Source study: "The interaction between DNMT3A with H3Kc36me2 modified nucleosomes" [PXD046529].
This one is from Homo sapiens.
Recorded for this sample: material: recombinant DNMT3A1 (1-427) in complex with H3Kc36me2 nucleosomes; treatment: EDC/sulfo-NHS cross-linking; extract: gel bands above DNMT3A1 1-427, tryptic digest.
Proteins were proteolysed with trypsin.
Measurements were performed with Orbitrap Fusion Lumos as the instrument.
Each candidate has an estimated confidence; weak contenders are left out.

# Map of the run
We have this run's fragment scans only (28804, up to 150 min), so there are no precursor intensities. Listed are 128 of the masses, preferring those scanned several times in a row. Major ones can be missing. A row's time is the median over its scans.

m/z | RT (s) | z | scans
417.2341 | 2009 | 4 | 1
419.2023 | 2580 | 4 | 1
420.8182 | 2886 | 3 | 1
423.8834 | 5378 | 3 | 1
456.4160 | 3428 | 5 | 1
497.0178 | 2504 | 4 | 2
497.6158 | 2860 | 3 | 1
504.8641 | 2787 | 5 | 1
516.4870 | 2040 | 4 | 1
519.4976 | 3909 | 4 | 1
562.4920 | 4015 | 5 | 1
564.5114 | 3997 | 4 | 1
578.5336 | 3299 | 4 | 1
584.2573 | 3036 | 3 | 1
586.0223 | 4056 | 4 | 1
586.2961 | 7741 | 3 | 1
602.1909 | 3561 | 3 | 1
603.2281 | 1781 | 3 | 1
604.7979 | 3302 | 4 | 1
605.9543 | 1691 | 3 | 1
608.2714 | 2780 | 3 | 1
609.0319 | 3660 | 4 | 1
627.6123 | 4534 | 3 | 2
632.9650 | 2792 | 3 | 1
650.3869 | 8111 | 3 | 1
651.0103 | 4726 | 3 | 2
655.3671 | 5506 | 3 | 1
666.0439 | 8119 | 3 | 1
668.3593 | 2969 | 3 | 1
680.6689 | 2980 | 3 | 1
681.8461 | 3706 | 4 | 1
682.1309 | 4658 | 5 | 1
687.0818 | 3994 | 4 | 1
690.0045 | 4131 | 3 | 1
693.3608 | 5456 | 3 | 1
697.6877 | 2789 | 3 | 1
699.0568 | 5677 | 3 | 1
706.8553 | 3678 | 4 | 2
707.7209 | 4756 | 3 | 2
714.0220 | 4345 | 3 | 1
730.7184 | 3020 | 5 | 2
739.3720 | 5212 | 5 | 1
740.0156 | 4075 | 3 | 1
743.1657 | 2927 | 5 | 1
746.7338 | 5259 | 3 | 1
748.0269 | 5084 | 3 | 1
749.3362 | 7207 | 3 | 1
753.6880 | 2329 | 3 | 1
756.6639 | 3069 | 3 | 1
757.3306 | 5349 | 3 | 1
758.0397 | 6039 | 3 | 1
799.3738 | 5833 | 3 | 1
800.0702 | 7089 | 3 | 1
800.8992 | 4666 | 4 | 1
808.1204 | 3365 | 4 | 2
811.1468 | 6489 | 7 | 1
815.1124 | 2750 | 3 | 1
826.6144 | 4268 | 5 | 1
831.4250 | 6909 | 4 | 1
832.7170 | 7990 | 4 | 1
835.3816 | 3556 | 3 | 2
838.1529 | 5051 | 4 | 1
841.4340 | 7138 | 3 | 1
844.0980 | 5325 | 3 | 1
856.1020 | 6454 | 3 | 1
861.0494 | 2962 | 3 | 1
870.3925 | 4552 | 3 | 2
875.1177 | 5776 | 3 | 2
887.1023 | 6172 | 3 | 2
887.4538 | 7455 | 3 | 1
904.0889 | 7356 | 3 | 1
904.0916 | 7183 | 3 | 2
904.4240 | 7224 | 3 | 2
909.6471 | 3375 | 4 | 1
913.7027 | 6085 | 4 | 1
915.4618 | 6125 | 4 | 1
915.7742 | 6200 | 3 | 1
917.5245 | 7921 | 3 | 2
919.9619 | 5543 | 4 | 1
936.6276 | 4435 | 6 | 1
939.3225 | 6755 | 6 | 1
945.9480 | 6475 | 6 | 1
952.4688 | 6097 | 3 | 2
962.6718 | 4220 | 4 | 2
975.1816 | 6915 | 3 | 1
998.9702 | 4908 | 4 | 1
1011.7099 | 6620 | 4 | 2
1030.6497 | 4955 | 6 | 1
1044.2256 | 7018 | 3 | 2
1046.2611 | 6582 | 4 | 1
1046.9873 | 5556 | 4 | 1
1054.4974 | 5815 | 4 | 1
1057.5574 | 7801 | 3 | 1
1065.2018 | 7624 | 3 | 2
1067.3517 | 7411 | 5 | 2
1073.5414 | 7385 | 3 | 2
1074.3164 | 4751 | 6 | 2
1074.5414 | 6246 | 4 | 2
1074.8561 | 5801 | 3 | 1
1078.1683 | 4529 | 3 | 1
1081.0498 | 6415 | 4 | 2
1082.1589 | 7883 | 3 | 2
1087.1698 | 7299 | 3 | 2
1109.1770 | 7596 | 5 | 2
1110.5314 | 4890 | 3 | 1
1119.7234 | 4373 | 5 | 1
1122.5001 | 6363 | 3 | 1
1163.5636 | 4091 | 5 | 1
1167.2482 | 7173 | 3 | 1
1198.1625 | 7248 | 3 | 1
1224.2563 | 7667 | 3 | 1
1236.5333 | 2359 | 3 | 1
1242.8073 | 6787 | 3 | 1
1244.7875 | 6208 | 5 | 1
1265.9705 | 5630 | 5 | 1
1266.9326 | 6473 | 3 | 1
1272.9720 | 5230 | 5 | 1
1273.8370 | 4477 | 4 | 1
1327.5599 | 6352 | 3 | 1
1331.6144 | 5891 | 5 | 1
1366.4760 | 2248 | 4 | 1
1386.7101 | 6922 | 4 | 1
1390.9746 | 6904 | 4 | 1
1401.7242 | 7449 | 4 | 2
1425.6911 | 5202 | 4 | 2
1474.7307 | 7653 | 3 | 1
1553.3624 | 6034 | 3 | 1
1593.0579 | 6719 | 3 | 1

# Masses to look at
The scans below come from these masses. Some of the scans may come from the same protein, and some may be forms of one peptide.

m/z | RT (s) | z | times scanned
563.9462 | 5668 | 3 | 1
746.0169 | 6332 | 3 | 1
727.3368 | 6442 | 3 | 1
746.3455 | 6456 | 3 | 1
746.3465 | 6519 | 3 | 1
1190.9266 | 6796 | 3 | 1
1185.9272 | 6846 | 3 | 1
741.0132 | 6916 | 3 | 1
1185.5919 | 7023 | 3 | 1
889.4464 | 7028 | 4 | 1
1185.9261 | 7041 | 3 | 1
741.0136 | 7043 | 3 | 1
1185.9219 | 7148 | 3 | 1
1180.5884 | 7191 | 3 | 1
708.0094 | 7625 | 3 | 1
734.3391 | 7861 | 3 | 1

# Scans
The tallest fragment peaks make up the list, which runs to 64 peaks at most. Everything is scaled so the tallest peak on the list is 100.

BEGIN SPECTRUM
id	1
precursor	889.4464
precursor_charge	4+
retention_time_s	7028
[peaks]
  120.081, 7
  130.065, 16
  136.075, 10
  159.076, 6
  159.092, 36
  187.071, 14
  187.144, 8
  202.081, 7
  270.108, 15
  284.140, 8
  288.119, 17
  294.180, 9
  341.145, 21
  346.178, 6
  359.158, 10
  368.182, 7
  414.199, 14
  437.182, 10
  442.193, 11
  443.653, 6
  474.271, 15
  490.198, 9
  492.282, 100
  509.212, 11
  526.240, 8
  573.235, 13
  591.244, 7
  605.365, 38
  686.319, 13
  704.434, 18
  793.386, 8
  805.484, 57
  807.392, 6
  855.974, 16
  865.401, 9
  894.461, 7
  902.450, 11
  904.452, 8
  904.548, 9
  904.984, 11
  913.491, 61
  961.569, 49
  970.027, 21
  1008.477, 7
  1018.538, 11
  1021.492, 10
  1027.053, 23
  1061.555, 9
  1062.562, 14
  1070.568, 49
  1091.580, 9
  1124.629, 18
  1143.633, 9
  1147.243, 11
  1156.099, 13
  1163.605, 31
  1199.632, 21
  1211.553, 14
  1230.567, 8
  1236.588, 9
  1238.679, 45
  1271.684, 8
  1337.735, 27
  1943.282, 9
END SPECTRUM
Fragment ions: 294.180 = y2 | 492.282 = y4 | 605.365 = y5 | 704.434 = y6 | 805.484 = y7 | 904.548 = y8 | 961.569 = y9 | 1124.629 = y10 | 1238.679 = y11 | 1337.735 = y12 | 855.974 = y15(2+) | 913.491 = y16(2+) | 970.027 = y17(2+) | 1027.053 = y18(2+) | 1070.568 = y19(2+) | 1163.605 = y20(2+) | 187.071 = b2 | 288.119 = b3 | 359.158 = b4 | 490.198 = b5 | 591.244 = b6 | 474.271 = y4-H2O | 904.984 = y16-NH3(2+) | 1018.538 = y18-NH3(2+) | 1061.555 = y19-H2O(2+) | 270.108 = b3-H2O | 341.145 = b4-H2O | 573.235 = b6-H2O | 686.319 = b7-H2O | 1211.553 = b12-H2O | 159.076 = a2 | 202.081 = int(SN) | 284.140 = int(PW) | 346.178 = int(MTI) | 120.081 = imm. F | 136.075 = imm. Y | 159.092 = imm. W
Proposed sequence: GETAMTINGPWAWSNIDTSK[+57.0215]VNYGVTVLPTFK
Assignment confidence: 70%

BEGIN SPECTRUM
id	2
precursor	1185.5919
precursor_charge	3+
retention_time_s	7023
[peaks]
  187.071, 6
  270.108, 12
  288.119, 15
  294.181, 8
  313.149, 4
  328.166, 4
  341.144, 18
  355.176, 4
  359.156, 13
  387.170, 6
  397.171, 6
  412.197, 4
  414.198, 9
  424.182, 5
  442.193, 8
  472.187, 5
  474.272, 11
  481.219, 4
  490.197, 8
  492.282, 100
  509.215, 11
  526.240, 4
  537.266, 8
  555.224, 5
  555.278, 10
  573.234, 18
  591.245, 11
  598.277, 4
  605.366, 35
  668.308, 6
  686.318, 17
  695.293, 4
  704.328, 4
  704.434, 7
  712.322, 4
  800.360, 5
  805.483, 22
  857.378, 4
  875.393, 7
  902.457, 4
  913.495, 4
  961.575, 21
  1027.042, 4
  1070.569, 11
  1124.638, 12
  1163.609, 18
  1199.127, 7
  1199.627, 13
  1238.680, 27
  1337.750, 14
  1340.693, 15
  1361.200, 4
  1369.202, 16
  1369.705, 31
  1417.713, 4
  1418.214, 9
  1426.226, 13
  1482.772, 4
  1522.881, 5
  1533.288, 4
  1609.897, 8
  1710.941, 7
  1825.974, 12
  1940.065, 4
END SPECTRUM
Fragment ions: 294.181 = y2 | 492.282 = y4 | 605.366 = y5 | 704.434 = y6 | 805.483 = y7 | 961.575 = y9 | 1124.638 = y10 | 1238.680 = y11 | 1337.750 = y12 | 1609.897 = y14 | 1710.941 = y15 | 1825.974 = y16 | 913.495 = y16(2+) | 1070.569 = y19(2+) | 1163.609 = y20(2+) | 1199.127 = y21(2+) | 1340.693 = y23(2+) | 1369.202 = y24(2+) | 1426.226 = y25(2+) | 1482.772 = y26(2+) | 1533.288 = y27(2+) | 187.071 = b2 | 288.119 = b3 | 359.156 = b4 | 490.197 = b5 | 591.245 = b6 | 704.328 = b7 | 875.393 = b9 | 474.272 = y4-H2O | 1417.713 = y25-NH3(2+) | 270.108 = b3-H2O | 341.144 = b4-H2O | 472.187 = b5-H2O | 573.234 = b6-H2O | 686.318 = b7-H2O | 800.360 = b8-H2O | 857.378 = b9-H2O | 355.176 = int(PWA) | 412.197 = int(GPWA) | 1199.627 = y21(2+) M+1 | 1369.705 = y24(2+) M+1 | 1418.214 = y25-NH3(2+) M+1
Proposed sequence: GETAMTINGPWAWSNIDTSK[+57.0215]VNYGVTVLPTFK
Assignment confidence: 75%

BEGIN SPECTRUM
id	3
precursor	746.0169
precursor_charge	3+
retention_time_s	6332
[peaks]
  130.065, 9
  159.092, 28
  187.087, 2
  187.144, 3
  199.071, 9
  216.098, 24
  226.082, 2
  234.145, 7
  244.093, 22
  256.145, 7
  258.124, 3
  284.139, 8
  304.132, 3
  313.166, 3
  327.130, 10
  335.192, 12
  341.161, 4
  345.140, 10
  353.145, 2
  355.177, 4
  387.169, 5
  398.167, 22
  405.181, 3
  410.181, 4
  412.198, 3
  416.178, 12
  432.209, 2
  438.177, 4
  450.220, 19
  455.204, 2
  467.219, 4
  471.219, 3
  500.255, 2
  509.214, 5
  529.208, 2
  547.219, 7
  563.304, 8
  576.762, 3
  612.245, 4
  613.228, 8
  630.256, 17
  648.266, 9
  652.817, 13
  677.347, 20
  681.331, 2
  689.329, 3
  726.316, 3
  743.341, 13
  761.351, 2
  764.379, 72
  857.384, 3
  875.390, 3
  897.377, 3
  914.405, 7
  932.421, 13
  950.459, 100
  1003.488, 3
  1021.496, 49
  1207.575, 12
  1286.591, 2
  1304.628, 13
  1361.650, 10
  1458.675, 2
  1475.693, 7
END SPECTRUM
Fragment ions: 234.145 = y2 | 335.192 = y3 | 450.220 = y4 | 563.304 = y5 | 677.347 = y6 | 764.379 = y7 | 950.459 = y8 | 1021.496 = y9 | 1207.575 = y10 | 1304.628 = y11 | 652.817 = y11(2+) | 1361.650 = y12 | 681.331 = y12(2+) | 1475.693 = y13 | 244.093 = b2 | 345.140 = b3 | 416.178 = b4 | 547.219 = b5 | 648.266 = b6 | 761.351 = b7 | 875.390 = b8 | 932.421 = b9 | 1286.591 = b12 | 432.209 = y4-H2O | 467.219 = y8-NH3(2+) | 1003.488 = y9-H2O | 1458.675 = y13-NH3 | 226.082 = b2-H2O | 327.130 = b3-H2O | 398.167 = b4-H2O | 529.208 = b5-H2O | 630.256 = b6-H2O | 743.341 = b7-H2O | 857.384 = b8-H2O | 914.405 = b9-H2O | 216.098 = a2 | 256.145 = int(PW-CO) | 258.124 = int(WA) | 284.139 = int(PW) | 304.132 = int(TAM) | 341.161 = int(GPW) | 355.177 = int(PWA) | 405.181 = int(TAMT) | 412.198 = int(GPWA) | 455.204 = int(NGPW)
Proposed sequence: GE[+57.0215]TAMTINGPWAWSNIDTSK
Assignment confidence: 40%
Other candidates: [+57.0215]-GETAMTINGPWAWSNIDTSK (confidence 35%)

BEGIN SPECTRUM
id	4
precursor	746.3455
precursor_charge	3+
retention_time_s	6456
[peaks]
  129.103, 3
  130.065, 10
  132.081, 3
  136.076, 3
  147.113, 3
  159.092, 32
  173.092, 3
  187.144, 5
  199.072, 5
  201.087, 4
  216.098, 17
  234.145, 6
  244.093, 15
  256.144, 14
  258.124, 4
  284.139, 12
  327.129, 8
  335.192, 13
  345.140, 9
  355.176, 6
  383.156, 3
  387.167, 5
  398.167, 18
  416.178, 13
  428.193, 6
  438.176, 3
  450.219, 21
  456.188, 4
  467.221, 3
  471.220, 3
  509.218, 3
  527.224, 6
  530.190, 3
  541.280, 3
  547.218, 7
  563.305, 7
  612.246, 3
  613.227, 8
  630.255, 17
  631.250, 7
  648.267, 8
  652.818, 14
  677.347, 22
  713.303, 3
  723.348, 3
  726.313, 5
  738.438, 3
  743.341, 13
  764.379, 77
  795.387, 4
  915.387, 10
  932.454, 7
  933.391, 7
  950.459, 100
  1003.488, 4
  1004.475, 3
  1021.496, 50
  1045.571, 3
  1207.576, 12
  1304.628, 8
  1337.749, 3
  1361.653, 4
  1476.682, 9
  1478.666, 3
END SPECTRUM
Fragment ions: 147.113 = y1 | 234.145 = y2 | 335.192 = y3 | 450.219 = y4 | 563.305 = y5 | 677.347 = y6 | 764.379 = y7 | 950.459 = y8 | 1021.496 = y9 | 1207.576 = y10 | 1304.628 = y11 | 652.818 = y11(2+) | 1361.653 = y12 | 933.391 = b9 | 129.103 = y1-H2O | 932.454 = y8-H2O | 467.221 = y8-NH3(2+) | 1003.488 = y9-H2O | 1004.475 = y9-NH3 | 383.156 = b4-H2O | 530.190 = b5-H2O | 915.387 = b9-H2O | 201.087 = a2 | 173.092 = int(TA) | 256.144 = int(PW-CO) | 258.124 = int(WA) | 284.139 = int(PW) | 355.176 = int(PWA)
Proposed sequence: [+42.0106]-GETAM[+15.9949]TINGPWAWSNIDTSK
Assignment confidence: 80%

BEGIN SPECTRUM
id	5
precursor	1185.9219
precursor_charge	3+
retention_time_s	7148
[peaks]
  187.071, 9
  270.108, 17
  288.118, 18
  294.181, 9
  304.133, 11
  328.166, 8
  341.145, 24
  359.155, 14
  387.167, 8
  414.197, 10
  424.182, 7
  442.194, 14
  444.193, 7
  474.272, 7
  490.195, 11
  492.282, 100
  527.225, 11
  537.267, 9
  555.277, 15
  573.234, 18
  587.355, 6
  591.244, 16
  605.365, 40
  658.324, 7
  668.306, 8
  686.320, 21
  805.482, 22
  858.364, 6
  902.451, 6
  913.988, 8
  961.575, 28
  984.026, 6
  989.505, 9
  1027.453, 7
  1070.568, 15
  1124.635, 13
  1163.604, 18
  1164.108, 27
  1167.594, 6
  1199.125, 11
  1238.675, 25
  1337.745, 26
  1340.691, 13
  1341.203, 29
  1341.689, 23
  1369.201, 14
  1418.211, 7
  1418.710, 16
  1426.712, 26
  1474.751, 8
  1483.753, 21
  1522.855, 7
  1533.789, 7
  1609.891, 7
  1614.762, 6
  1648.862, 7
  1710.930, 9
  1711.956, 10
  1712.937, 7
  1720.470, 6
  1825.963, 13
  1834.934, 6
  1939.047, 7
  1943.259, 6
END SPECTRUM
Fragment ions: 294.181 = y2 | 492.282 = y4 | 605.365 = y5 | 805.482 = y7 | 961.575 = y9 | 1124.635 = y10 | 1238.675 = y11 | 1337.745 = y12 | 913.988 = y16(2+) | 1164.108 = y20(2+) | 1426.712 = y25(2+) | 1533.789 = y27(2+) | 187.071 = b2 | 288.118 = b3 | 359.155 = b4 | 490.195 = b5 | 591.244 = b6 | 474.272 = y4-H2O | 587.355 = y5-H2O | 1418.211 = y25-NH3(2+) | 1474.751 = y26-NH3(2+) | 270.108 = b3-H2O | 341.145 = b4-H2O | 573.234 = b6-H2O | 686.320 = b7-H2O | 858.364 = b9-NH3 | 304.133 = int(TAM) | 1418.710 = y25-NH3(2+) M+1
Proposed sequence: GETAMTINGPWAWSNIDTSK[+58.0055]VNYGVTVLPTFK
Assignment confidence: 70%

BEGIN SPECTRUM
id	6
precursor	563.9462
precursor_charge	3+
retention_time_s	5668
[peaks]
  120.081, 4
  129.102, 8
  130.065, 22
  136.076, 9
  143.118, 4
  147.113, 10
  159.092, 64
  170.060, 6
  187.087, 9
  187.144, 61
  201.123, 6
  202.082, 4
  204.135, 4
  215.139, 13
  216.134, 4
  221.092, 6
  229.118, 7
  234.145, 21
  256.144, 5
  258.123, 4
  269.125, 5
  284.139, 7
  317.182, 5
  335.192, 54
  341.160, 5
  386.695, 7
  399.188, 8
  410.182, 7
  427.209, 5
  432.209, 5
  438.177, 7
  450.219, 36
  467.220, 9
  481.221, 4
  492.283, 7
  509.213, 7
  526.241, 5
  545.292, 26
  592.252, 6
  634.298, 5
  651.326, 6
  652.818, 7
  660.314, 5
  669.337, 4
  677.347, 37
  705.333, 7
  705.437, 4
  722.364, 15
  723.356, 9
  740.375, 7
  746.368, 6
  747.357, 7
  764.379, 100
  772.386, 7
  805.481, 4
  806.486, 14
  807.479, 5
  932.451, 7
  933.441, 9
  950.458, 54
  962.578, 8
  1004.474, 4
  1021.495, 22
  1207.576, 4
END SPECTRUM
Fragment ions: 147.113 = y1 | 234.145 = y2 | 335.192 = y3 | 450.219 = y4 | 677.347 = y6 | 764.379 = y7 | 950.458 = y8 | 1021.495 = y9 | 1207.576 = y10 | 652.818 = y11(2+) | 215.139 = b2 | 669.337 = b6 | 740.375 = b7 | 129.102 = y1-H2O | 216.134 = y2-H2O | 317.182 = y3-H2O | 432.209 = y4-H2O | 545.292 = y5-H2O | 660.314 = y6-NH3 | 746.368 = y7-H2O | 747.357 = y7-NH3 | 932.451 = y8-H2O | 467.220 = y8-NH3(2+) | 1004.474 = y9-NH3 | 651.326 = b6-H2O | 722.364 = b7-H2O | 187.144 = a2 | 201.123 = int(ID-CO) | 202.082 = int(SN) | 229.118 = int(ID) | 256.144 = int(PW-CO) | 258.123 = int(WA) | 269.125 = int(NGP) | 284.139 = int(PW) | 341.160 = int(GPW)
Proposed sequence: TINGPWAWSNIDTSK
Assignment confidence: 99%

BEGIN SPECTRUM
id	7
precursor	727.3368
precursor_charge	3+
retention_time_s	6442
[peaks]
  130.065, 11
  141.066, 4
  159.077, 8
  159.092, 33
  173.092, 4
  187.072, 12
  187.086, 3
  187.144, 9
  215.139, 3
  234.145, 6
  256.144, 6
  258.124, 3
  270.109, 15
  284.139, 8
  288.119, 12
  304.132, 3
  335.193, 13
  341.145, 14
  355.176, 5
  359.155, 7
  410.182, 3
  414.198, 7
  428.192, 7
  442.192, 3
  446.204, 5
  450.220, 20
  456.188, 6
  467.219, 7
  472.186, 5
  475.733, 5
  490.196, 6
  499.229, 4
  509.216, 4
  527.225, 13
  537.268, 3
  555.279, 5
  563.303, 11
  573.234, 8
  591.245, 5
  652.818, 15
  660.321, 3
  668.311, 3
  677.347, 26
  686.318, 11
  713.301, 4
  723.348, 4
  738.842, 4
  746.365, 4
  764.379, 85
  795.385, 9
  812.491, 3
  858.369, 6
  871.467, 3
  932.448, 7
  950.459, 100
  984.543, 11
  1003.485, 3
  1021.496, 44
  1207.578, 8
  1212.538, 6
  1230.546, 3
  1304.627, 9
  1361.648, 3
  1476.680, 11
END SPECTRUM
Compared with scan 6, the neutral mass is about 490.17 Da heavier. Recurring here: scan 6's y3, y4, y6, y7, y8, y9, y10 and y11(2+). Shifted by that mass: that scan's b7 to 1230.546 (b12 here).
Fragment ions: 234.145 = y2 | 335.193 = y3 | 450.220 = y4 | 563.303 = y5 | 677.347 = y6 | 764.379 = y7 | 950.459 = y8 | 475.733 = y8(2+) | 1021.496 = y9 | 1207.578 = y10 | 1304.627 = y11 | 652.818 = y11(2+) | 1361.648 = y12 | 1476.680 = y13 | 738.842 = y13(2+) | 795.385 = y14(2+) | 187.072 = b2 | 288.119 = b3 | 359.155 = b4 | 490.196 = b5 | 591.245 = b6 | 1230.546 = b12 | 660.321 = y6-NH3 | 746.365 = y7-H2O | 932.448 = y8-H2O | 467.219 = y8-NH3(2+) | 1003.485 = y9-H2O | 270.109 = b3-H2O | 341.145 = b4-H2O | 472.186 = b5-H2O | 573.234 = b6-H2O | 686.318 = b7-H2O | 858.369 = b9-H2O | 1212.538 = b12-H2O | 159.077 = a2 | 173.092 = int(TA) | 187.144 = int(TI-CO) | 215.139 = int(TI) | 256.144 = int(PW-CO) | 258.124 = int(WA) | 284.139 = int(PW) | 304.132 = int(TAM) | 355.176 = int(PWA) | 456.188 = int(N[+0.9840]GPW)
Proposed sequence: GETAMTIN[+0.9840]GPWAWSNIDTSK
Assignment confidence: 99%

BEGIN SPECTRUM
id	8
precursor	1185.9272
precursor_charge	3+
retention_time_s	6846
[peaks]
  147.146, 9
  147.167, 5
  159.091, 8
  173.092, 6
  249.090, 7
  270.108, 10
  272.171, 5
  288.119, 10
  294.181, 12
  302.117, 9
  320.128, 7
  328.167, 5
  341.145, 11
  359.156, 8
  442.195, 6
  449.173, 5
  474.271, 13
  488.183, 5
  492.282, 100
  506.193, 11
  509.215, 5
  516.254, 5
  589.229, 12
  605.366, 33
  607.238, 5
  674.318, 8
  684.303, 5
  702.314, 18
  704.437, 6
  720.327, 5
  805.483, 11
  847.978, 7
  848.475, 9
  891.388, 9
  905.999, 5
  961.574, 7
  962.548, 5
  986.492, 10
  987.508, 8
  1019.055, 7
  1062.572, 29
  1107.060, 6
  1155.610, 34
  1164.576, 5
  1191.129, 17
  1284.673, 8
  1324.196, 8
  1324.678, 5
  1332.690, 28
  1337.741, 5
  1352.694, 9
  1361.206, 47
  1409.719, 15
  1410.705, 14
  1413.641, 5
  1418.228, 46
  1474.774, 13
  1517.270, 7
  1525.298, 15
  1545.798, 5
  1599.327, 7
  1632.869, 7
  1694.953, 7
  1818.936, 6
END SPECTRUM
Fragment ions: 294.181 = y2 | 492.282 = y4 | 605.366 = y5 | 704.437 = y6 | 805.483 = y7 | 961.574 = y9 | 1337.741 = y12 | 905.999 = y16(2+) | 962.548 = y17(2+) | 1284.673 = y22(2+) | 1599.327 = y28(2+) | 288.119 = b3 | 359.156 = b4 | 506.193 = b5 | 607.238 = b6 | 720.327 = b7 | 891.388 = b9 | 474.271 = y4-H2O | 1324.196 = y23-H2O(2+) | 1324.678 = y23-NH3(2+) | 1352.694 = y24-H2O(2+) | 1409.719 = y25-H2O(2+) | 1517.270 = y27-NH3(2+) | 270.108 = b3-H2O | 341.145 = b4-H2O | 442.195 = b5-CH4SO | 488.183 = b5-H2O | 589.229 = b6-H2O | 702.314 = b7-H2O | 1413.641 = b13-H2O | 173.092 = int(TA) | 249.090 = int(M[+15.9949]T) | 302.117 = int(TAM[+15.9949]-H2O) | 320.128 = int(TAM[+15.9949]) | 449.173 = int(ETAM[+15.9949]) | 159.091 = imm. W
Proposed sequence: GETAM[+15.9949]TINGPWAWSNIDTSK[+42.0470]VNYGVTVLPTFK
Assignment confidence: 85%

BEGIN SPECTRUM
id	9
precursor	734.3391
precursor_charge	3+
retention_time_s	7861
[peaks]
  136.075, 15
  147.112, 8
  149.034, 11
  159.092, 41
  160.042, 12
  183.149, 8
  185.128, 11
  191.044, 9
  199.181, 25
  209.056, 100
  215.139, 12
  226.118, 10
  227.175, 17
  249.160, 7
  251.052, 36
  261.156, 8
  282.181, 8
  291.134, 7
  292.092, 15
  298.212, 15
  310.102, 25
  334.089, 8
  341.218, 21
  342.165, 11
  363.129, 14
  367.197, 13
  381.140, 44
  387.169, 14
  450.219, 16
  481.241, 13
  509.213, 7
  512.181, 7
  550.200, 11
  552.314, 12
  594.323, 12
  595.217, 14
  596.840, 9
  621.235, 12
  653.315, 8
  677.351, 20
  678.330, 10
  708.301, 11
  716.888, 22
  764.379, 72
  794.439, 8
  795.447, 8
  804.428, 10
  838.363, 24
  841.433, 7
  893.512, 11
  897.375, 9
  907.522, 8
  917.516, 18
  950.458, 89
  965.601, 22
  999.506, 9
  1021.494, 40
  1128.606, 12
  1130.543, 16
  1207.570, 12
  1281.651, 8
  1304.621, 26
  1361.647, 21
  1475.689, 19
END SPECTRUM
Relative to scan 7, this peptide measures about 21.01 Da heavier. Shared peaks include scan 7's y4, y6, y7, y8, y9, y10, y11 and y12.
Fragment ions: 147.112 = y1 | 450.219 = y4 | 677.351 = y6 | 764.379 = y7 | 950.458 = y8 | 1021.494 = y9 | 1207.570 = y10 | 1304.621 = y11 | 1361.647 = y12 | 1475.689 = y13 | 209.056 = b2 | 310.102 = b3 | 381.140 = b4 | 512.181 = b5 | 897.375 = b9 | 159.092 = y3-H2O(2+) | 191.044 = b2-H2O | 292.092 = b3-H2O | 363.129 = b4-H2O | 595.217 = b6-H2O | 708.301 = b7-H2O | 215.139 = int(TI)
Proposed sequence: GETAMTINGPWAWSNIDTSK with a sodium ion in place of a proton (+21.982 Da) (unlocalised)
Assignment confidence: 90%

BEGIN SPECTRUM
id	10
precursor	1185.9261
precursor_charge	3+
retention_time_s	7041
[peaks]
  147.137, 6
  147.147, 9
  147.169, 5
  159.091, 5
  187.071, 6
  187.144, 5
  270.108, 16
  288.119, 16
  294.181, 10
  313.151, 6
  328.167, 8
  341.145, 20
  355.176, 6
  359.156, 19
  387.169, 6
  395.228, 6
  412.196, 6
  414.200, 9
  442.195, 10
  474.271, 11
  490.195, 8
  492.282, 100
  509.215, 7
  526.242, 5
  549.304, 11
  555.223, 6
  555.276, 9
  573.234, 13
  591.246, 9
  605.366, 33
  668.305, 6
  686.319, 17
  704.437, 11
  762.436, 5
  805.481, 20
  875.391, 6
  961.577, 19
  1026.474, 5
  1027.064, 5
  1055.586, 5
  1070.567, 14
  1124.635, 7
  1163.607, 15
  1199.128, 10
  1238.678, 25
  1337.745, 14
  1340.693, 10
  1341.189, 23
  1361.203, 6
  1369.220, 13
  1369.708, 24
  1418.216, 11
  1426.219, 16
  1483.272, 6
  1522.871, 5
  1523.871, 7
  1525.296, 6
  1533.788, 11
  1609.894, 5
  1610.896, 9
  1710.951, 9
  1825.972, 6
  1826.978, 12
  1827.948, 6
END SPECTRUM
The same precursor as scan 8, but 3 min later. A modification may sit on another residue here, which would move the fragments between the two sites. Shared peaks include scan 8's b4, y2, y4, y5, y6, y7, y9 and y12.
Fragment ions: 294.181 = y2 | 395.228 = y3 | 492.282 = y4 | 605.366 = y5 | 704.437 = y6 | 805.481 = y7 | 961.577 = y9 | 1124.635 = y10 | 1238.678 = y11 | 1337.745 = y12 | 1523.871 = y13 | 762.436 = y13(2+) | 1610.896 = y14 | 1826.978 = y16 | 1341.189 = y23(2+) | 1369.708 = y24(2+) | 1483.272 = y26(2+) | 1533.788 = y27(2+) | 187.071 = b2 | 288.119 = b3 | 359.156 = b4 | 490.195 = b5 | 591.246 = b6 | 875.391 = b9 | 474.271 = y4-H2O | 1361.203 = y24-NH3(2+) | 1418.216 = y25-NH3(2+) | 1525.296 = y27-NH3(2+) | 270.108 = b3-H2O | 341.145 = b4-H2O | 573.234 = b6-H2O | 686.319 = b7-H2O | 355.176 = int(PWA) | 412.196 = int(GPWA) | 159.091 = imm. W
Proposed sequence: GETAMTINGPWAWSNIDTSK[+58.0055]VNYGVTVLPTFK
Assignment confidence: 75%

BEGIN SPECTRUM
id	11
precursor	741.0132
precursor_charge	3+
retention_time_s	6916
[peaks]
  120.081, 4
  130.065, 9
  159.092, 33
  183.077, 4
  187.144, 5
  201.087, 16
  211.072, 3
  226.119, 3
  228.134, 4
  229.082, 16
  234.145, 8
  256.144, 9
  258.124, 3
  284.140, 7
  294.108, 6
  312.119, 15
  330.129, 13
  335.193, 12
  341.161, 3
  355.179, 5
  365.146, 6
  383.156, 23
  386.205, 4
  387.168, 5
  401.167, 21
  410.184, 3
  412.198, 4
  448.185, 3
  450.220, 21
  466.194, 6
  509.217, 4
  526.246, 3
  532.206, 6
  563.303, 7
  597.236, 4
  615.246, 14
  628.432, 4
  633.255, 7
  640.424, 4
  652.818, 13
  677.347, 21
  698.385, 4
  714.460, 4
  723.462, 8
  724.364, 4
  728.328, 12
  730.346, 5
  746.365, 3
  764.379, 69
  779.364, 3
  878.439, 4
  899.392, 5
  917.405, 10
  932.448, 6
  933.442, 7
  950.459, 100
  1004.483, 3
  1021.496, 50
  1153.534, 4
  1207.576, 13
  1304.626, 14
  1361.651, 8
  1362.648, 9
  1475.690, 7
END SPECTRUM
Compared with scan 9, the neutral mass is about 20.02 Da heavier. Shared peaks include that scan's y6, y7, y8, y9, y10, y11, y12 and y13. Shifted by that mass: scan 9's b2 to 229.082, b3 to 330.129, b4 to 401.167, b5 to 532.206, b9 to 917.405.
Fragment ions: 234.145 = y2 | 335.193 = y3 | 450.220 = y4 | 563.303 = y5 | 677.347 = y6 | 764.379 = y7 | 950.459 = y8 | 1021.496 = y9 | 1207.576 = y10 | 1304.626 = y11 | 652.818 = y11(2+) | 1361.651 = y12 | 1475.690 = y13 | 229.082 = b2 | 330.129 = b3 | 401.167 = b4 | 532.206 = b5 | 633.255 = b6 | 917.405 = b9 | 746.365 = y7-H2O | 932.448 = y8-H2O | 211.072 = b2-H2O | 312.119 = b3-H2O | 383.156 = b4-H2O | 615.246 = b6-H2O | 728.328 = b7-H2O | 899.392 = b9-H2O | 201.087 = a2 | 228.134 = int(IN) | 256.144 = int(PW-CO) | 258.124 = int(WA) | 284.140 = int(PW) | 341.161 = int(GPW) | 355.179 = int(PWA) | 386.205 = int(TING) | 412.198 = int(GPWA) | 1362.648 = y12 M+1
Proposed sequence: [+42.0106]-GETAMTINGPWAWSNIDTSK
Assignment confidence: 85%

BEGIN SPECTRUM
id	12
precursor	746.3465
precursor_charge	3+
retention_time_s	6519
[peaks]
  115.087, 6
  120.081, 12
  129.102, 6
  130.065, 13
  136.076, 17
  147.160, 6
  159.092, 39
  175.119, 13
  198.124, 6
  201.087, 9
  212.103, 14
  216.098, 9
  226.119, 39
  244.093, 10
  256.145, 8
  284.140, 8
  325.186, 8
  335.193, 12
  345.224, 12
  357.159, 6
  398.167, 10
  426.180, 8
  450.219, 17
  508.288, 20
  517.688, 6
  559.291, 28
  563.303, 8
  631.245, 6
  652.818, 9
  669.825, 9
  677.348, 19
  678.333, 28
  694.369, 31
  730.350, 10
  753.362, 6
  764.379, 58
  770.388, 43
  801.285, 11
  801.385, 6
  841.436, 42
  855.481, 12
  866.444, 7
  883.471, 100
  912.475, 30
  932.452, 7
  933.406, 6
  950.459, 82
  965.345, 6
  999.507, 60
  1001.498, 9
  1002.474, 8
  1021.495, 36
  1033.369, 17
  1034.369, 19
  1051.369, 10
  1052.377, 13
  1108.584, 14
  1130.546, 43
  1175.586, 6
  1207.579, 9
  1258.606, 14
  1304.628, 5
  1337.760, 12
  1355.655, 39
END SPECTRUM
Fragment ions: 335.193 = y3 | 450.219 = y4 | 563.303 = y5 | 677.348 = y6 | 764.379 = y7 | 950.459 = y8 | 1021.495 = y9 | 1207.579 = y10 | 1304.628 = y11 | 652.818 = y11(2+) | 933.406 = b9 | 129.102 = y1-H2O | 932.452 = y8-H2O | 631.245 = b6-H2O | 201.087 = a2
Proposed sequence: [+42.0106]-GETAM[+15.9949]TINGPWAWSNIDTSK
Assignment confidence: 25%

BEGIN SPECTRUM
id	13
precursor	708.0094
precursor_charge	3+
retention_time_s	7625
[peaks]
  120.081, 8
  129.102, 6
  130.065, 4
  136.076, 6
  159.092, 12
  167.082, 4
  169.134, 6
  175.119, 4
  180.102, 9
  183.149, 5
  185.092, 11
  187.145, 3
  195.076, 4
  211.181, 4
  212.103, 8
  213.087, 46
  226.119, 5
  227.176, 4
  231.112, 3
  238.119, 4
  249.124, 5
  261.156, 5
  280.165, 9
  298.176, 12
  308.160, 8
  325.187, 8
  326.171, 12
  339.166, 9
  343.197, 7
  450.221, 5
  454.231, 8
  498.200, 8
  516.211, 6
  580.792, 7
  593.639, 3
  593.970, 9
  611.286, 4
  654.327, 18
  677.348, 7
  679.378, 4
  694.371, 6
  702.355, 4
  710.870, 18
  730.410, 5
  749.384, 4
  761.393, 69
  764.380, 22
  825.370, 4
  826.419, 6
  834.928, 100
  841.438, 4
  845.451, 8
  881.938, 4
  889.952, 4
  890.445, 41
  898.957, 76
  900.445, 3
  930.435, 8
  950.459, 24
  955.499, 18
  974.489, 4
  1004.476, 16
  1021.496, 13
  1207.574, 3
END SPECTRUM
Against scan 6, this peptide measures about 432.19 Da heavier. The peaks in common include that scan's y4, y6, y7, y8, y9 and y10.
Fragment ions: 450.221 = y4 | 677.348 = y6 | 764.380 = y7 | 950.459 = y8 | 1021.496 = y9 | 1207.574 = y10 | 129.102 = y1-H2O | 1004.476 = y9-NH3 | 213.087 = b2-H2O | 516.211 = b5-H2O
Proposed sequence: ETAMTINGPWAWSNIDTSK
Assignment confidence: 90%

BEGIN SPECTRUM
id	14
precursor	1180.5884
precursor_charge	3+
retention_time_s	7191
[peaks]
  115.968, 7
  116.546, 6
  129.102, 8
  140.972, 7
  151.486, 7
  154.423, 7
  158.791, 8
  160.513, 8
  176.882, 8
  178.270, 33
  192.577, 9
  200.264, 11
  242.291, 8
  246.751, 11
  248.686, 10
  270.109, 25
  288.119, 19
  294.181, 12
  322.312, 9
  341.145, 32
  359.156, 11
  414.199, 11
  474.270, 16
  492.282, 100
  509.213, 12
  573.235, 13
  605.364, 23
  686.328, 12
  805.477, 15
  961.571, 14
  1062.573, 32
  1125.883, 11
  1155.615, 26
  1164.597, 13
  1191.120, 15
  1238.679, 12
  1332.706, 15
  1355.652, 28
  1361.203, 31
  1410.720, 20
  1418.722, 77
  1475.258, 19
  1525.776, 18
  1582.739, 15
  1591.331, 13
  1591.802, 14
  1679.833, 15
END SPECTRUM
Fragment ions: none made
Proposed sequence: unassigned

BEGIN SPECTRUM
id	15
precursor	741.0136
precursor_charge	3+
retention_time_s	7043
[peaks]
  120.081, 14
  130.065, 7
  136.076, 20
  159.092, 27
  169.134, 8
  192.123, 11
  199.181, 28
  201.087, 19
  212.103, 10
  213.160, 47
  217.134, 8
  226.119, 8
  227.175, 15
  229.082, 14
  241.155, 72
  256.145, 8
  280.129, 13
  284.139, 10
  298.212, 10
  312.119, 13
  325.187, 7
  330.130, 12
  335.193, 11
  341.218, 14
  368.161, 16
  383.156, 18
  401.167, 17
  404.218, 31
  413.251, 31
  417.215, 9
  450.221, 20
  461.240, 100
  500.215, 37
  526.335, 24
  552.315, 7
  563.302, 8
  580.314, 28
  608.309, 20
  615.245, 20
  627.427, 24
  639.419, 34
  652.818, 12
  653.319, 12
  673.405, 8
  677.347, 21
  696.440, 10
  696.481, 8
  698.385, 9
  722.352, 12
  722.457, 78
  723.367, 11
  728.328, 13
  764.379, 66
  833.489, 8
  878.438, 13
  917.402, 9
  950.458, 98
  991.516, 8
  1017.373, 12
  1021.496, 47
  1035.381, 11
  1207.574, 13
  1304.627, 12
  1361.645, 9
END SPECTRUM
Same precursor as scan 11, but 2 min later. Recurring here: scan 11's y6, y7, y8, y9, y10, y11, y11(2+) and y12.
Fragment ions: 335.193 = y3 | 450.221 = y4 | 563.302 = y5 | 677.347 = y6 | 764.379 = y7 | 950.458 = y8 | 1021.496 = y9 | 1207.574 = y10 | 1304.627 = y11 | 652.818 = y11(2+) | 1361.645 = y12 | 229.082 = b2 | 330.130 = b3 | 401.167 = b4 | 917.402 = b9 | 312.119 = b3-H2O | 383.156 = b4-H2O | 615.245 = b6-H2O | 728.328 = b7-H2O | 201.087 = a2 | 417.215 = int(AMTI) | 653.319 = y11(2+) M+1
Proposed sequence: [+42.0106]-GETAMTINGPWAWSNIDTSK
Assignment confidence: 85%

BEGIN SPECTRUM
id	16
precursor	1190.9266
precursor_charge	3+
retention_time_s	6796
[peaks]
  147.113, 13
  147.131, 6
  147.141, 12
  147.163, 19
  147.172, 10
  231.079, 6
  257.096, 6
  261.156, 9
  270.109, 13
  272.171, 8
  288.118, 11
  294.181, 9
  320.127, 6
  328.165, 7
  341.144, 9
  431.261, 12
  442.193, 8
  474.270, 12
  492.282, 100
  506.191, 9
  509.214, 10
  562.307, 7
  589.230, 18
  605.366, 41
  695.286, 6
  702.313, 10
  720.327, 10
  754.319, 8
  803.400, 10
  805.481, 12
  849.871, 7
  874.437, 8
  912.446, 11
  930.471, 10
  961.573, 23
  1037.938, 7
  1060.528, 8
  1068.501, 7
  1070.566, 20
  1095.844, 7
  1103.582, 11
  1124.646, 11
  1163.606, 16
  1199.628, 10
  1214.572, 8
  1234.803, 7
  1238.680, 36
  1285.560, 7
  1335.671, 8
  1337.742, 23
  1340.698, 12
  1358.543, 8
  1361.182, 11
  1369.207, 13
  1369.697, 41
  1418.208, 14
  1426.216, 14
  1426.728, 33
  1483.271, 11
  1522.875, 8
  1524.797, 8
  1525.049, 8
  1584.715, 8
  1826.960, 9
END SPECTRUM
Compared with scan 8, the neutral mass is about 15.00 Da heavier. Shared peaks include that scan's b5, b7, y2, y4, y5, y7, y9 and y12.
Fragment ions: 147.113 = y1 | 294.181 = y2 | 492.282 = y4 | 605.366 = y5 | 805.481 = y7 | 961.573 = y9 | 1124.646 = y10 | 1238.680 = y11 | 1337.742 = y12 | 1522.875 = y13 | 1070.566 = y19(2+) | 1163.606 = y20(2+) | 1340.698 = y23(2+) | 1369.207 = y24(2+) | 1426.216 = y25(2+) | 288.118 = b3 | 506.191 = b5 | 720.327 = b7 | 474.270 = y4-H2O | 270.109 = b3-H2O | 341.144 = b4-H2O | 442.193 = b5-CH4SO | 589.230 = b6-H2O | 702.313 = b7-H2O | 320.127 = int(TAM[+15.9949]) | 1369.697 = y24(2+) M+1 | 1426.728 = y25(2+) M+1
Proposed sequence: GETAM[+15.9949]TINGPWAWSNIDTSK[+57.0215]VNYGVTVLPTFK
Assignment confidence: 85%

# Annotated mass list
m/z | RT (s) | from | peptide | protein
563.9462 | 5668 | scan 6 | TINGPWAWSNIDTSK | malE
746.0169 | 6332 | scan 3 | GE[+57.0215]TAMTINGPWAWSNIDTSK (only a guess) | malE, if the peptide is right
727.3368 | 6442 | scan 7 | GETAMTIN[+0.9840]GPWAWSNIDTSK | malE
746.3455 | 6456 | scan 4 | [+42.0106]-GETAM[+15.9949]TINGPWAWSNIDTSK (uncertain) | malE, if the peptide is right
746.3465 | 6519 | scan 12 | [+42.0106]-GETAM[+15.9949]TINGPWAWSNIDTSK (only a guess) | malE, if the peptide is right
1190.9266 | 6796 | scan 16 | GETAM[+15.9949]TINGPWAWSNIDTSK[+57.0215]VNYGVTVLPTFK | malE
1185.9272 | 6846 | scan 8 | GETAM[+15.9949]TINGPWAWSNIDTSK[+42.0470]VNYGVTVLPTFK | malE
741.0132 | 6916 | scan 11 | [+42.0106]-GETAMTINGPWAWSNIDTSK | malE
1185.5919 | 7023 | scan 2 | GETAMTINGPWAWSNIDTSK[+57.0215]VNYGVTVLPTFK (uncertain) | malE, if the peptide is right
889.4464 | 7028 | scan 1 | GETAMTINGPWAWSNIDTSK[+57.0215]VNYGVTVLPTFK (uncertain) | malE, if the peptide is right
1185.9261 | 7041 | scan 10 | GETAMTINGPWAWSNIDTSK[+58.0055]VNYGVTVLPTFK (uncertain) | malE, if the peptide is right
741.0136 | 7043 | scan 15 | [+42.0106]-GETAMTINGPWAWSNIDTSK | malE
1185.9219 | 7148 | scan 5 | GETAMTINGPWAWSNIDTSK[+58.0055]VNYGVTVLPTFK (uncertain) | malE, if the peptide is right
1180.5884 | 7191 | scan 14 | unknown | -
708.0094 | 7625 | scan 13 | ETAMTINGPWAWSNIDTSK | malE
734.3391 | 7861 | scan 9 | GETAMTINGPWAWSNIDTSK plus a sodium ion in place of a proton (+21.982 Da), site not determined | malE

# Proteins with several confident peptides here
- Scans 6, 7, 8, 9, 11, 13, 15 and 16: 4 peptides of Maltose/maltodextrin-binding periplasmic protein (malE, P0AEX9, Escherichia coli). These scans cover residues 246-277 of its 396 residues. Scans 1, 2, 3, 4, 5, 10 and 12 may belong here too.